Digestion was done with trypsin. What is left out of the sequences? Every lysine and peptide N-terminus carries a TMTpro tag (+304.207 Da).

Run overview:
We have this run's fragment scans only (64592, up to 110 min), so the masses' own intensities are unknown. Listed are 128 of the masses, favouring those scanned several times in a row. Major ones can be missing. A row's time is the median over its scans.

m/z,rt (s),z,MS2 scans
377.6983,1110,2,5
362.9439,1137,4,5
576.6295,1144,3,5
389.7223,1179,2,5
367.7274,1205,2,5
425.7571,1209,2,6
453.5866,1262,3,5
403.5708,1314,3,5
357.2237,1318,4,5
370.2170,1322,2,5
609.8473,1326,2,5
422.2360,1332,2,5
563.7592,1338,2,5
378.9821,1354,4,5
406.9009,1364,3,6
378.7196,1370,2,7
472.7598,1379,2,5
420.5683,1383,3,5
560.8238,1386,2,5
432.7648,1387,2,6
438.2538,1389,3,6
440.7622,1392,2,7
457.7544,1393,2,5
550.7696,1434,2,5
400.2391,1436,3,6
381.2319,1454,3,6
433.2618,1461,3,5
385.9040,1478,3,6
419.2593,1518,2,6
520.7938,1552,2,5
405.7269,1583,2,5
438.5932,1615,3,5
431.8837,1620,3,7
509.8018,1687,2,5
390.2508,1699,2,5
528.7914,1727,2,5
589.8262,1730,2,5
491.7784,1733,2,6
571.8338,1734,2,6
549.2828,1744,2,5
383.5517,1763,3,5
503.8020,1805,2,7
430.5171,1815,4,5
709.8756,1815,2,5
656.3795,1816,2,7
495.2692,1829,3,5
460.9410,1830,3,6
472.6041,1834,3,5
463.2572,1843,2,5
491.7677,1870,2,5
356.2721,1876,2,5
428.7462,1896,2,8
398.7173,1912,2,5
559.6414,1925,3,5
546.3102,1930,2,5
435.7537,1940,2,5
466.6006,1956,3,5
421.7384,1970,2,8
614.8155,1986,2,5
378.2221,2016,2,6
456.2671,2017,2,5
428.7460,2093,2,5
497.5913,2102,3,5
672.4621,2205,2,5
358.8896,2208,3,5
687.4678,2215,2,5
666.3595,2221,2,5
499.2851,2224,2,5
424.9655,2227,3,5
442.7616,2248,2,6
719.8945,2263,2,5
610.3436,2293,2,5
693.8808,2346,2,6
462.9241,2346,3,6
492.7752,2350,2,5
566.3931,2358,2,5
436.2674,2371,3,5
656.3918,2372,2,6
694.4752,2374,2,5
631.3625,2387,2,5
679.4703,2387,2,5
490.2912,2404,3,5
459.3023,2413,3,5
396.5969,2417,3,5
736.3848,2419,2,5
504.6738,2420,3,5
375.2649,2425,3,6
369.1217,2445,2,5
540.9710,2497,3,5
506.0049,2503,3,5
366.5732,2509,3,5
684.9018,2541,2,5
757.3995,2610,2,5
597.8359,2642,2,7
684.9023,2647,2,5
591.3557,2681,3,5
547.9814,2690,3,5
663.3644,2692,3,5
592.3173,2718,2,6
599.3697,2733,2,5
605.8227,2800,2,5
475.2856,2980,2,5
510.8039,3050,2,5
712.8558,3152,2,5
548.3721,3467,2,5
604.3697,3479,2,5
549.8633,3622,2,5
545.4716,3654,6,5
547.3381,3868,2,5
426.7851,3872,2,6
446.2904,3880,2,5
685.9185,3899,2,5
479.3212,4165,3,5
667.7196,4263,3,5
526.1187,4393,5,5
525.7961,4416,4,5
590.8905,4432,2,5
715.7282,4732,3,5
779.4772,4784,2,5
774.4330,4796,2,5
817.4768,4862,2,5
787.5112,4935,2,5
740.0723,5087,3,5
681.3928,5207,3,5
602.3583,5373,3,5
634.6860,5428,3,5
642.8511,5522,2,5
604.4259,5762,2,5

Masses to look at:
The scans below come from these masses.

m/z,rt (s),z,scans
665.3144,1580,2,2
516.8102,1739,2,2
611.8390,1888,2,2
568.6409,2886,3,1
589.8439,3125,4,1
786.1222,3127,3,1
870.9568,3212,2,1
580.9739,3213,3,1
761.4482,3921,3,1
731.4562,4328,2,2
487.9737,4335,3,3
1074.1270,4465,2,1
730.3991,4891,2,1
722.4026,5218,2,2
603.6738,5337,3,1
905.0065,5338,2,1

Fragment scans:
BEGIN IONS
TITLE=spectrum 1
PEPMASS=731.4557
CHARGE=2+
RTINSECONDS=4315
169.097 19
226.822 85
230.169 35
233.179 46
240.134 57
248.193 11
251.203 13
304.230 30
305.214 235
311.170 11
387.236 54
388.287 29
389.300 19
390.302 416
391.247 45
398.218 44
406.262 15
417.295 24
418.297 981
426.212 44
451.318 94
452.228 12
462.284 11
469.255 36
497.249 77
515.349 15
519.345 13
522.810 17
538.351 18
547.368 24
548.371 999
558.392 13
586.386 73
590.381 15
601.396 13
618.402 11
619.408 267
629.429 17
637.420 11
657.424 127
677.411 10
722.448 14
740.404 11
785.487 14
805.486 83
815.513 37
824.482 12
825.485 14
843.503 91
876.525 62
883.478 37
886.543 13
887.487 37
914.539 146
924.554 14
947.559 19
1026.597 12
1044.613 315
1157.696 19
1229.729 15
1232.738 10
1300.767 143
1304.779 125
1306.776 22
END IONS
Interpretation: IPAAWAPK, 0.99
Annotated peaks:
m/z 451.318: y1
m/z 548.371: y2
m/z 619.408: y3
m/z 805.486: y4
m/z 876.525: y5
m/z 947.559: y6
m/z 1044.613: y7
m/z 522.810: y7 2+
m/z 418.297: b1
m/z 515.349: b2
m/z 586.386: b3
m/z 657.424: b4
m/z 843.503: b5
m/z 914.539: b6
m/z 601.396: y3-H2O
m/z 825.485: b5-H2O
m/z 390.302: a1
m/z 558.392: a3
m/z 629.429: a4
m/z 815.513: a5
m/z 886.543: a6
m/z 722.448: precursor-H2O 2+
m/z 169.097: int. PA
m/z 240.134: int. PAA
m/z 426.212: int. PAAW
m/z 497.249: int. PAAWA
m/z 305.214: intact tag

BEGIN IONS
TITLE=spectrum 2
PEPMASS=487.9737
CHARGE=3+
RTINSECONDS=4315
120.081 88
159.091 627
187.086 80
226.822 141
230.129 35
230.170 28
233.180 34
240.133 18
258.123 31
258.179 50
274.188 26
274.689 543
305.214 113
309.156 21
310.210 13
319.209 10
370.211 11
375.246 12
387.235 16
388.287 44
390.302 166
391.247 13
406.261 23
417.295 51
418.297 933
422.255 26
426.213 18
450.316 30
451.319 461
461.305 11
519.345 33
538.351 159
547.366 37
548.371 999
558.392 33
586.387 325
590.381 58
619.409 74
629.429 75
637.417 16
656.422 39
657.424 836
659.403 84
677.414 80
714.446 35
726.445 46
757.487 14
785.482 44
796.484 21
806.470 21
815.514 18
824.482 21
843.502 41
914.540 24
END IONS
The same neutral mass as scan 1, in a different charge state and at about the same time. Shared peaks include that scan's b1, b3, b4, b5, b6, y1, y2 and y3.
Interpretation: IPAAWAPK, 0.99
Annotated peaks:
m/z 451.319: y1
m/z 548.371: y2
m/z 274.689: y2 2+
m/z 619.409: y3
m/z 310.210: y3 2+
m/z 418.297: b1
m/z 586.387: b3
m/z 657.424: b4
m/z 843.502: b5
m/z 914.540: b6
m/z 390.302: a1
m/z 558.392: a3
m/z 629.429: a4
m/z 230.129: int. AW-CO
m/z 240.133: int. PAA
m/z 258.123: int. AW
m/z 426.213: int. PAAW
m/z 159.091: W immonium
m/z 305.214: intact tag

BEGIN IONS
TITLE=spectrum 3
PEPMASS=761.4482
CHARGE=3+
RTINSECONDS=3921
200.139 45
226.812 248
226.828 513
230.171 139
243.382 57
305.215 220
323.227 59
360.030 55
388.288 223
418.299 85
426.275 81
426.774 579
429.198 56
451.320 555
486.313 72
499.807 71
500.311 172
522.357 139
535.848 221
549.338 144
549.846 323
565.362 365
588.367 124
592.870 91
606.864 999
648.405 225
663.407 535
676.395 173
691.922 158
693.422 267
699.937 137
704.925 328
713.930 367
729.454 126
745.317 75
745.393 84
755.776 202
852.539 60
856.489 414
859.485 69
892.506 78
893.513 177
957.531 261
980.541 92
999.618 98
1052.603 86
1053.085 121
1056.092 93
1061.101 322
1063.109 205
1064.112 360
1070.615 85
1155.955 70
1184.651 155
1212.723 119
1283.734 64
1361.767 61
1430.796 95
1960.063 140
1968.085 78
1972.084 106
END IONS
Interpretation: KDFVNLTYQNK, 0.99
Annotated peaks:
m/z 451.320: y1
m/z 565.362: y2
m/z 693.422: y3
m/z 856.489: y4
m/z 957.531: y5
m/z 1070.615: y6
m/z 1184.651: y7
m/z 1283.734: y8
m/z 1430.796: y9
m/z 852.539: b2
m/z 426.774: b2 2+
m/z 999.618: b3
m/z 500.311: b3 2+
m/z 549.846: b4 2+
m/z 1212.723: b5
m/z 606.864: b5 2+
m/z 663.407: b6 2+
m/z 713.930: b7 2+
m/z 859.485: b9 2+
m/z 676.395: y3-NH3
m/z 1052.603: y6-H2O
m/z 704.925: b7-H2O 2+
m/z 755.776: precursor-NH3 3+
m/z 305.215: intact tag

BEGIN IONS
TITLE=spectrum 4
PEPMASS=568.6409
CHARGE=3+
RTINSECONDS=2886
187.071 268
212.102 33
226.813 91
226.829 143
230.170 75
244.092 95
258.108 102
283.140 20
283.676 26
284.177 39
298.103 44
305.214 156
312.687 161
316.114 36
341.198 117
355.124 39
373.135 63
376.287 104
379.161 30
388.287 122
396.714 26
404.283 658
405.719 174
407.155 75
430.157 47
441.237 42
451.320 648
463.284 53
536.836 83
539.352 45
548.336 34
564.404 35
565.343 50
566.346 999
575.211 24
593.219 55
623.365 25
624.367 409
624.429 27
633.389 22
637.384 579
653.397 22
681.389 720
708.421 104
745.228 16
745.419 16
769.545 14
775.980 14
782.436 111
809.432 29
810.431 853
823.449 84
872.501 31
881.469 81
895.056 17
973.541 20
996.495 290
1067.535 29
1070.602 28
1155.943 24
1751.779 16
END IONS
Interpretation: VYGGEADAADK, 0.99
Annotated peaks:
m/z 451.320: y1
m/z 566.346: y2
m/z 283.676: y2 2+
m/z 637.384: y3
m/z 708.421: y4
m/z 823.449: y5
m/z 404.283: b1
m/z 624.367: b3
m/z 681.389: b4
m/z 810.431: b5
m/z 881.469: b6
m/z 996.495: b7
m/z 1067.535: b8
m/z 548.336: y2-H2O
m/z 376.287: a1
m/z 539.352: a2
m/z 653.397: a4
m/z 782.436: a5
m/z 187.071: int. GE
m/z 244.092: int. GGE
m/z 258.108: int. GEA
m/z 298.103: int. EAD-H2O
m/z 316.114: int. EAD
m/z 373.135: int. GEAD
m/z 407.155: int. YGGE
m/z 305.214: intact tag

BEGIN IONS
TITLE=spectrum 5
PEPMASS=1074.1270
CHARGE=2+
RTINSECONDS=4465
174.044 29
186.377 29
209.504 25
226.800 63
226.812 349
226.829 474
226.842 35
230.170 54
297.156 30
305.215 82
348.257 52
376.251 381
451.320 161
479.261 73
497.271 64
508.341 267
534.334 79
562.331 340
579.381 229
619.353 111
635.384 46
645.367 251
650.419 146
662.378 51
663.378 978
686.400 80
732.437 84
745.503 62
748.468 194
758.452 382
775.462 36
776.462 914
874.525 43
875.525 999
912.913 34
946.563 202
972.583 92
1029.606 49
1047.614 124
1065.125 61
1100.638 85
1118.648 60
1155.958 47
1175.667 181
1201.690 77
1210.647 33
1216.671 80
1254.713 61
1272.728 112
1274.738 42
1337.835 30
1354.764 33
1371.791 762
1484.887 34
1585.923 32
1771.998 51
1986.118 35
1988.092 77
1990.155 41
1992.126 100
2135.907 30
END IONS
Interpretation: AWTIPVGATAPQAAGK, 0.99
Annotated peaks:
m/z 451.320: y1
m/z 508.341: y2
m/z 579.381: y3
m/z 650.419: y4
m/z 875.525: y6
m/z 946.563: y7
m/z 1047.614: y8
m/z 1118.648: y9
m/z 1175.667: y10
m/z 1274.738: y11
m/z 1371.791: y12
m/z 686.400: y12 2+
m/z 1484.887: y13
m/z 1585.923: y14
m/z 1771.998: y15
m/z 376.251: b1
m/z 562.331: b2
m/z 663.378: b3
m/z 776.462: b4
m/z 972.583: b6
m/z 1029.606: b7
m/z 1100.638: b8
m/z 1201.690: b9
m/z 1272.728: b10
m/z 1354.764: y12-NH3
m/z 645.367: b3-H2O
m/z 758.452: b4-H2O
m/z 1254.713: b10-H2O
m/z 348.257: a1
m/z 534.334: a2
m/z 635.384: a3
m/z 748.468: a4
m/z 1065.125: precursor-H2O 2+
m/z 297.156: int. APQ
m/z 497.271: int. PVGATA
m/z 305.215: intact tag

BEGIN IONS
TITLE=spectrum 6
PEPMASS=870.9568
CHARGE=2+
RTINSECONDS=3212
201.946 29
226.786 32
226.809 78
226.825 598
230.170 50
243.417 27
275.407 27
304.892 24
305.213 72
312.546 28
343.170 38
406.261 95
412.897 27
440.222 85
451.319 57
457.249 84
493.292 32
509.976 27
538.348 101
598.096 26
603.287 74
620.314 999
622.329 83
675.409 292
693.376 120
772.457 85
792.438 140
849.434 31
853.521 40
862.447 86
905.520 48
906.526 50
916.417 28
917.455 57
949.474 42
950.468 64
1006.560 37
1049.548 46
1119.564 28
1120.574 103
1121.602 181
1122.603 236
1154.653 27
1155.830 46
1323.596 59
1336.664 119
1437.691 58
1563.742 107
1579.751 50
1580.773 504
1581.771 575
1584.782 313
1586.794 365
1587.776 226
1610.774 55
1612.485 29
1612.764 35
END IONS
Interpretation: TSEAVLTDYPNAR, 0.99
Annotated peaks:
m/z 457.249: y4
m/z 620.314: y5
m/z 949.474: y8
m/z 1119.564: y10
m/z 406.261: b1
m/z 493.292: b2
m/z 622.329: b3
m/z 693.376: b4
m/z 792.438: b5
m/z 905.520: b6
m/z 1006.560: b7
m/z 1121.602: b8
m/z 343.170: y3-NH3
m/z 440.222: y4-NH3
m/z 603.287: y5-NH3
m/z 862.447: precursor-NH3 2+
m/z 305.213: intact tag
m/z 906.526: b6 M+1
m/z 1122.603: b8 M+1

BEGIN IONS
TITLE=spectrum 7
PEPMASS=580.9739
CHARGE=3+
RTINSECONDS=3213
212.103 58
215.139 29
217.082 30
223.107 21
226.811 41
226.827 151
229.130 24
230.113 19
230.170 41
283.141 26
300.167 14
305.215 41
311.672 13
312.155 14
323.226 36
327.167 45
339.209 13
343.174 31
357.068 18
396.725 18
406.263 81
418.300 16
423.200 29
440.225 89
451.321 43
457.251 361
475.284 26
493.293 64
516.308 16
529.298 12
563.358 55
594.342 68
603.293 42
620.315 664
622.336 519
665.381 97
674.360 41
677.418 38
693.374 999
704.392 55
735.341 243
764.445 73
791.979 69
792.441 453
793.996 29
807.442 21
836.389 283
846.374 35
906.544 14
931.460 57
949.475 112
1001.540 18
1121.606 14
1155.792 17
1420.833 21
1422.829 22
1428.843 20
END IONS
Same neutral mass as scan 6, at another charge and at about the same time. The peaks in common include that scan's b2, b3, b4, b5, b8, y4, y5 and y8.
Interpretation: TSEAVLTDYPNAR, 0.99
Annotated peaks:
m/z 457.251: y4
m/z 229.130: y4 2+
m/z 620.315: y5
m/z 735.341: y6
m/z 836.389: y7
m/z 949.475: y8
m/z 406.263: b1
m/z 493.293: b2
m/z 622.336: b3
m/z 693.374: b4
m/z 792.441: b5
m/z 1121.606: b8
m/z 343.174: y3-NH3
m/z 440.225: y4-NH3
m/z 603.293: y5-NH3
m/z 931.460: y8-H2O
m/z 475.284: b2-H2O
m/z 594.342: a3
m/z 665.381: a4
m/z 764.445: a5
m/z 212.103: int. PN
m/z 215.139: int. LT
m/z 217.082: int. SE
m/z 283.141: int. PNA
m/z 305.215: intact tag

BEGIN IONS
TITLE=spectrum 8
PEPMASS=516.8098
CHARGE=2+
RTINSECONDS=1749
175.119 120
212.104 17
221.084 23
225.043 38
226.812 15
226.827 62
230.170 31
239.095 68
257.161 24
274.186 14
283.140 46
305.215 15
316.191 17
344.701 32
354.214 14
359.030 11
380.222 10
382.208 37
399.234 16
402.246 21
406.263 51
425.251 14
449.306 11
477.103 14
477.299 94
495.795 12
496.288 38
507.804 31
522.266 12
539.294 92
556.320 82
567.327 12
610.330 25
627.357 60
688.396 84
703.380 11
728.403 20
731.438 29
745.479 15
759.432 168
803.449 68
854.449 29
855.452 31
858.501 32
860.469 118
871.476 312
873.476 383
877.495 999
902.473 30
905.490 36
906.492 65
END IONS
Interpretation: TAPGGAVR, 0.99
Annotated peaks:
m/z 175.119: y1
m/z 274.186: y2
m/z 402.246: y4
m/z 556.320: y6
m/z 627.357: y7
m/z 406.263: b1
m/z 477.299: b2
m/z 688.396: b5
m/z 759.432: b6
m/z 858.501: b7
m/z 257.161: y2-NH3
m/z 539.294: y6-NH3
m/z 610.330: y7-NH3
m/z 449.306: a2
m/z 731.438: a6
m/z 507.804: precursor-H2O 2+
m/z 212.104: int. PGG
m/z 283.140: int. APGG
m/z 382.208: int. PGGAV
m/z 305.215: intact tag

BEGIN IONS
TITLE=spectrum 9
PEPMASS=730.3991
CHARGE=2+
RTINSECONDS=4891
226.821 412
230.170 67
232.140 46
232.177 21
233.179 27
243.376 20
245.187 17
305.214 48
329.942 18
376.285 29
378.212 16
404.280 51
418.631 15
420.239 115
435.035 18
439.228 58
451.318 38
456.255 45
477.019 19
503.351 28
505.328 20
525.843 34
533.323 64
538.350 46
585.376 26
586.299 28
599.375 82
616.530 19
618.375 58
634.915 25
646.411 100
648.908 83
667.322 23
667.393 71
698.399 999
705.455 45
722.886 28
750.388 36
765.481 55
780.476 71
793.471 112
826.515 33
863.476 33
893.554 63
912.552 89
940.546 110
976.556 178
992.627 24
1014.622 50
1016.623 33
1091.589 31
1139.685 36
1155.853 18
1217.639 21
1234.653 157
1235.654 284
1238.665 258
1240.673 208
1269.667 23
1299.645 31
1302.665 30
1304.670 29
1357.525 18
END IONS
Interpretation: DIIFFPTM(ox)R, 0.90
Annotated peaks:
m/z 667.322: y5
m/z 420.239: b1
m/z 533.323: b2
m/z 646.411: b3
m/z 793.471: b4
m/z 940.546: b5
m/z 456.255: y4-CH4SO
m/z 750.388: y6-CH4SO
m/z 863.476: y7-CH4SO
m/z 976.556: y8-CH4SO
m/z 505.328: a2
m/z 765.481: a4
m/z 912.552: a5
m/z 698.399: precursor-CH4SO 2+
m/z 305.214: intact tag
Probably mixed in: VVDKFVIIESK [z=3] - y1 451.318, b2 503.351, y2 538.350, b3 618.375, y3 667.393, y4 780.476, y5 893.554, y6 992.627

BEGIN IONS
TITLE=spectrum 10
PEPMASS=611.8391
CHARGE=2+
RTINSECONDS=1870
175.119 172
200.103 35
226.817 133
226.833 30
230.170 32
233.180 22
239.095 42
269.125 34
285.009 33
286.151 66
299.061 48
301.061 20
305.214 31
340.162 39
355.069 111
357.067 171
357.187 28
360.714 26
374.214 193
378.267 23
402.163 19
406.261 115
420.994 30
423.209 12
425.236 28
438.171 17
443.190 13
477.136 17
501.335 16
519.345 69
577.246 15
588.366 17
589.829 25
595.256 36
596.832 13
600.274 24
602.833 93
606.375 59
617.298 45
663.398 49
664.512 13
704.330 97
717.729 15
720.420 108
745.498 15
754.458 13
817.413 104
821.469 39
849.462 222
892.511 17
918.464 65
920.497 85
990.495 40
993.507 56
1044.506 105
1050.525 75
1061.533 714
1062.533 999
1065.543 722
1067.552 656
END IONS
Interpretation: TLSGGEAQR, 0.99
Annotated peaks:
m/z 175.119: y1
m/z 374.214: y3
m/z 617.298: y6
m/z 704.330: y7
m/z 817.413: y8
m/z 406.261: b1
m/z 519.345: b2
m/z 606.375: b3
m/z 663.398: b4
m/z 720.420: b5
m/z 849.462: b6
m/z 920.497: b7
m/z 286.151: y2-NH3
m/z 357.187: y3-NH3
m/z 600.274: y6-NH3
m/z 501.335: b2-H2O
m/z 588.366: b3-H2O
m/z 378.267: a1
m/z 821.469: a6
m/z 602.833: precursor-H2O 2+
m/z 305.214: intact tag

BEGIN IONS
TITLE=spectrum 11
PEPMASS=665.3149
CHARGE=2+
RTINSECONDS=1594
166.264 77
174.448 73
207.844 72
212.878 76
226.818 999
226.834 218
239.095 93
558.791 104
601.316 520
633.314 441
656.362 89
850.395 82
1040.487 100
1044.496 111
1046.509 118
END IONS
Interpretation: none found

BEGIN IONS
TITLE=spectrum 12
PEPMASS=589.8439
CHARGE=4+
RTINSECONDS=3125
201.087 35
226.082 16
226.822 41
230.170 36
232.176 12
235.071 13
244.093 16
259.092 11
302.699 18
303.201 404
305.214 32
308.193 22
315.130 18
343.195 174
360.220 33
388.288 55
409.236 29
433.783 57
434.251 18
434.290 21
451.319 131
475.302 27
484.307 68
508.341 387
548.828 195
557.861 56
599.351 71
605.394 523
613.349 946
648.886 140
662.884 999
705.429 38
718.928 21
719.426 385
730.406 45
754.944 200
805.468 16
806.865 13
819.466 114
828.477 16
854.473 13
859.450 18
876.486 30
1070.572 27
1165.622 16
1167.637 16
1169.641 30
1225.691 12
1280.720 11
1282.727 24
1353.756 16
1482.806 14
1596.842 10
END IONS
Interpretation: EKTEEVIAENPGK, 0.99
Annotated peaks:
m/z 451.319: y1
m/z 508.341: y2
m/z 605.394: y3
m/z 303.201: y3 2+
m/z 360.220: y4 2+
m/z 433.783: b2 2+
m/z 484.307: b3 2+
m/z 548.828: b4 2+
m/z 1225.691: b5
m/z 613.349: b5 2+
m/z 662.884: b6 2+
m/z 754.944: b8 2+
m/z 819.466: b9 2+
m/z 876.486: b10 2+
m/z 434.290: y1-NH3
m/z 475.302: b3-H2O 2+
m/z 201.087: int. AE
m/z 226.082: int. EN-H2O
m/z 244.093: int. EN
m/z 259.092: int. EE
m/z 315.130: int. AEN
m/z 305.214: intact tag

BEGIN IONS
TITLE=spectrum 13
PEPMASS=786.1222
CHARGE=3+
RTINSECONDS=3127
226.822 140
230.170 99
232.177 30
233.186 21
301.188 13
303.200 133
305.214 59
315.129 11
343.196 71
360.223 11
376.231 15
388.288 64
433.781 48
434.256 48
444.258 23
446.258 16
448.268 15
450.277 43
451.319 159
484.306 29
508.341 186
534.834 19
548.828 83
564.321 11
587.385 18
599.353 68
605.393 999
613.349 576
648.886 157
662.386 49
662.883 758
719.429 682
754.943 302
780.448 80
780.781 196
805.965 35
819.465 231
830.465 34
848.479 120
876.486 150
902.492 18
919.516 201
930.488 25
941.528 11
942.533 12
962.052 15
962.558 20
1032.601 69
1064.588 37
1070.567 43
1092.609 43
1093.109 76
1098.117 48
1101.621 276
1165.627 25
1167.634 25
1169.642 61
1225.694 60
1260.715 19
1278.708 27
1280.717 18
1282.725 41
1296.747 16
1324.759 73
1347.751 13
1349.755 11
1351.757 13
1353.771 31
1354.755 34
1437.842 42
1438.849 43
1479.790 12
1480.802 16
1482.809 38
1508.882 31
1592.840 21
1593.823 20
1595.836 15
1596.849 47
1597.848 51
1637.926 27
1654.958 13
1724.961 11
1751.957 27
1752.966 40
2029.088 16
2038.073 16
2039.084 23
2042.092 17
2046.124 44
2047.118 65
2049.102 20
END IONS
The same neutral mass as scan 12, in a different charge state and at about the same time. The peaks in common include that scan's b8 2+, b9 2+, b10 2+, y1, y2, y3, y3 2+ and y4 2+.
Interpretation: EKTEEVIAENPGK, 0.99
Annotated peaks:
m/z 451.319: y1
m/z 508.341: y2
m/z 605.393: y3
m/z 303.200: y3 2+
m/z 719.429: y4
m/z 360.223: y4 2+
m/z 848.479: y5
m/z 919.516: y6
m/z 1032.601: y7
m/z 1260.715: y9
m/z 962.052: y12 2+
m/z 434.256: b1
m/z 433.781: b2 2+
m/z 484.306: b3 2+
m/z 548.828: b4 2+
m/z 1225.694: b5
m/z 613.349: b5 2+
m/z 1324.759: b6
m/z 662.883: b6 2+
m/z 1437.842: b7
m/z 1508.882: b8
m/z 754.943: b8 2+
m/z 1637.926: b9
m/z 819.465: b9 2+
m/z 1751.957: b10
m/z 876.486: b10 2+
m/z 587.385: y3-H2O
m/z 830.465: y5-H2O
m/z 902.492: y6-NH3
m/z 780.448: precursor-NH3 3+
m/z 315.129: int. AEN
m/z 305.214: intact tag
m/z 780.781: precursor-NH3 3+ M+1
m/z 962.558: y12 2+ M+1
m/z 1438.849: b7 M+1
m/z 1752.966: b10 M+1

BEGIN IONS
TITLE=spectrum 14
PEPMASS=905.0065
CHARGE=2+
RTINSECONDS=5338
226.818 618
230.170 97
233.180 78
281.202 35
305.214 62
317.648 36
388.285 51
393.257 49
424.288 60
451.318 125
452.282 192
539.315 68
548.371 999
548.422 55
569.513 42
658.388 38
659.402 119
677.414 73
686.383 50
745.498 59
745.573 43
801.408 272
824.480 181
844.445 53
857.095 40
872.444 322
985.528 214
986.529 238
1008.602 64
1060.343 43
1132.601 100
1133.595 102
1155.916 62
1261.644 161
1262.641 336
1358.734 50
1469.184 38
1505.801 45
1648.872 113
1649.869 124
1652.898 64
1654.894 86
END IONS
Interpretation: FSFDAIFEPK, 0.99
Annotated peaks:
m/z 451.318: y1
m/z 548.371: y2
m/z 677.414: y3
m/z 824.480: y4
m/z 1008.602: y6
m/z 452.282: b1
m/z 539.315: b2
m/z 686.383: b3
m/z 801.408: b4
m/z 872.444: b5
m/z 985.528: b6
m/z 1132.601: b7
m/z 1261.644: b8
m/z 659.402: y3-H2O
m/z 424.288: a1
m/z 658.388: a3
m/z 844.445: a5
m/z 305.214: intact tag
m/z 986.529: b6 M+1
m/z 1133.595: b7 M+1

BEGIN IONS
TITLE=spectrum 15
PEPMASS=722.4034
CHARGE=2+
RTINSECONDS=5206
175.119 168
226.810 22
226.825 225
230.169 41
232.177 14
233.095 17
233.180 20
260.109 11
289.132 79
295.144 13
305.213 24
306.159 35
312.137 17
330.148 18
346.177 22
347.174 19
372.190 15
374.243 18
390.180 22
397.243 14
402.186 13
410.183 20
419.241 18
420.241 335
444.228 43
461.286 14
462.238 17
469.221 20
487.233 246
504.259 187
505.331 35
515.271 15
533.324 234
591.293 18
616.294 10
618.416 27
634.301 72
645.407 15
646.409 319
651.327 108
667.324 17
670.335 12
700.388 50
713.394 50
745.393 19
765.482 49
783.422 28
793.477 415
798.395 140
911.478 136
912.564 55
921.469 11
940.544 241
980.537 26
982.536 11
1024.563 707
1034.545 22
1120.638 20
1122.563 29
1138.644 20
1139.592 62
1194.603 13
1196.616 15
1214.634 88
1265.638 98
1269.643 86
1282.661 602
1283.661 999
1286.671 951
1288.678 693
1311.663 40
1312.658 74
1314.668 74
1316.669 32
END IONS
Relative to scan 9, this peptide measures about 15.99 Da lighter. Shared peaks include scan 9's b1, b2, b3, b4 and b5. Moved by the same mass: scan 9's y5 to 651.327.
Interpretation: DIIFFPTMR, 0.99
Annotated peaks:
m/z 175.119: y1
m/z 306.159: y2
m/z 504.259: y4
m/z 651.327: y5
m/z 798.395: y6
m/z 911.478: y7
m/z 1024.563: y8
m/z 420.241: b1
m/z 533.324: b2
m/z 646.409: b3
m/z 793.477: b4
m/z 940.544: b5
m/z 1138.644: b7
m/z 289.132: y2-NH3
m/z 390.180: y3-NH3
m/z 487.233: y4-NH3
m/z 634.301: y5-NH3
m/z 1120.638: b7-H2O
m/z 505.331: a2
m/z 618.416: a3
m/z 765.482: a4
m/z 713.394: precursor-H2O 2+
m/z 233.095: int. TM
m/z 295.144: int. FF
m/z 312.137: int. PTM-H2O
m/z 330.148: int. PTM
m/z 346.177: int. FPT
m/z 374.243: int. IIF
m/z 305.213: intact tag

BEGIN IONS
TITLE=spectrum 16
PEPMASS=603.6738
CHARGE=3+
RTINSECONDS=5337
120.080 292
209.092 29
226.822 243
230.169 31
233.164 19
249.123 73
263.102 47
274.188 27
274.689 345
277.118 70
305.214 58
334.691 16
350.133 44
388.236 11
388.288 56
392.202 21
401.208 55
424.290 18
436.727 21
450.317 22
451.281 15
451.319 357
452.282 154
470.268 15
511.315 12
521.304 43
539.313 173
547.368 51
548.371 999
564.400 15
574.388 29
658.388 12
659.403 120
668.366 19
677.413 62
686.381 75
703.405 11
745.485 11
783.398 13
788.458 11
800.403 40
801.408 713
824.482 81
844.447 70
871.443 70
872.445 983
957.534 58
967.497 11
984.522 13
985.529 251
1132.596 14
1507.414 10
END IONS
The same neutral mass as scan 14, in a different charge state and at about the same time. The peaks in common include scan 14's b4, b5, b6, b7, y1, y2, y3 and y4.
Interpretation: FSFDAIFEPK, 0.99
Annotated peaks:
m/z 451.319: y1
m/z 548.371: y2
m/z 274.689: y2 2+
m/z 677.413: y3
m/z 824.482: y4
m/z 452.282: b1
m/z 539.313: b2
m/z 686.381: b3
m/z 801.408: b4
m/z 872.445: b5
m/z 985.529: b6
m/z 1132.596: b7
m/z 659.403: y3-H2O
m/z 521.304: b2-H2O
m/z 668.366: b3-H2O
m/z 783.398: b4-H2O
m/z 424.290: a1
m/z 511.315: a2
m/z 658.388: a3
m/z 844.447: a5
m/z 957.534: a6
m/z 249.123: int. FE-CO
m/z 263.102: int. FD
m/z 277.118: int. FE
m/z 350.133: int. SFD
m/z 120.080: F immonium
m/z 305.214: intact tag

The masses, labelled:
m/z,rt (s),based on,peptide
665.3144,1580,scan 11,unassigned
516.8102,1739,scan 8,TAPGGAVR
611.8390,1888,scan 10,TLSGGEAQR
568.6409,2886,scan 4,VYGGEADAADK
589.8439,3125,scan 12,EKTEEVIAENPGK
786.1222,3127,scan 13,EKTEEVIAENPGK
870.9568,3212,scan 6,TSEAVLTDYPNAR
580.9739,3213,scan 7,TSEAVLTDYPNAR
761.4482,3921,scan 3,KDFVNLTYQNK
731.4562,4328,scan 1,IPAAWAPK
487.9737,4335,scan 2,IPAAWAPK
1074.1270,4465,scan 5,AWTIPVGATAPQAAGK
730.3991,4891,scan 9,DIIFFPTM(ox)R
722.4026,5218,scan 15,DIIFFPTMR
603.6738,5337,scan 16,FSFDAIFEPK
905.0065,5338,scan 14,FSFDAIFEPK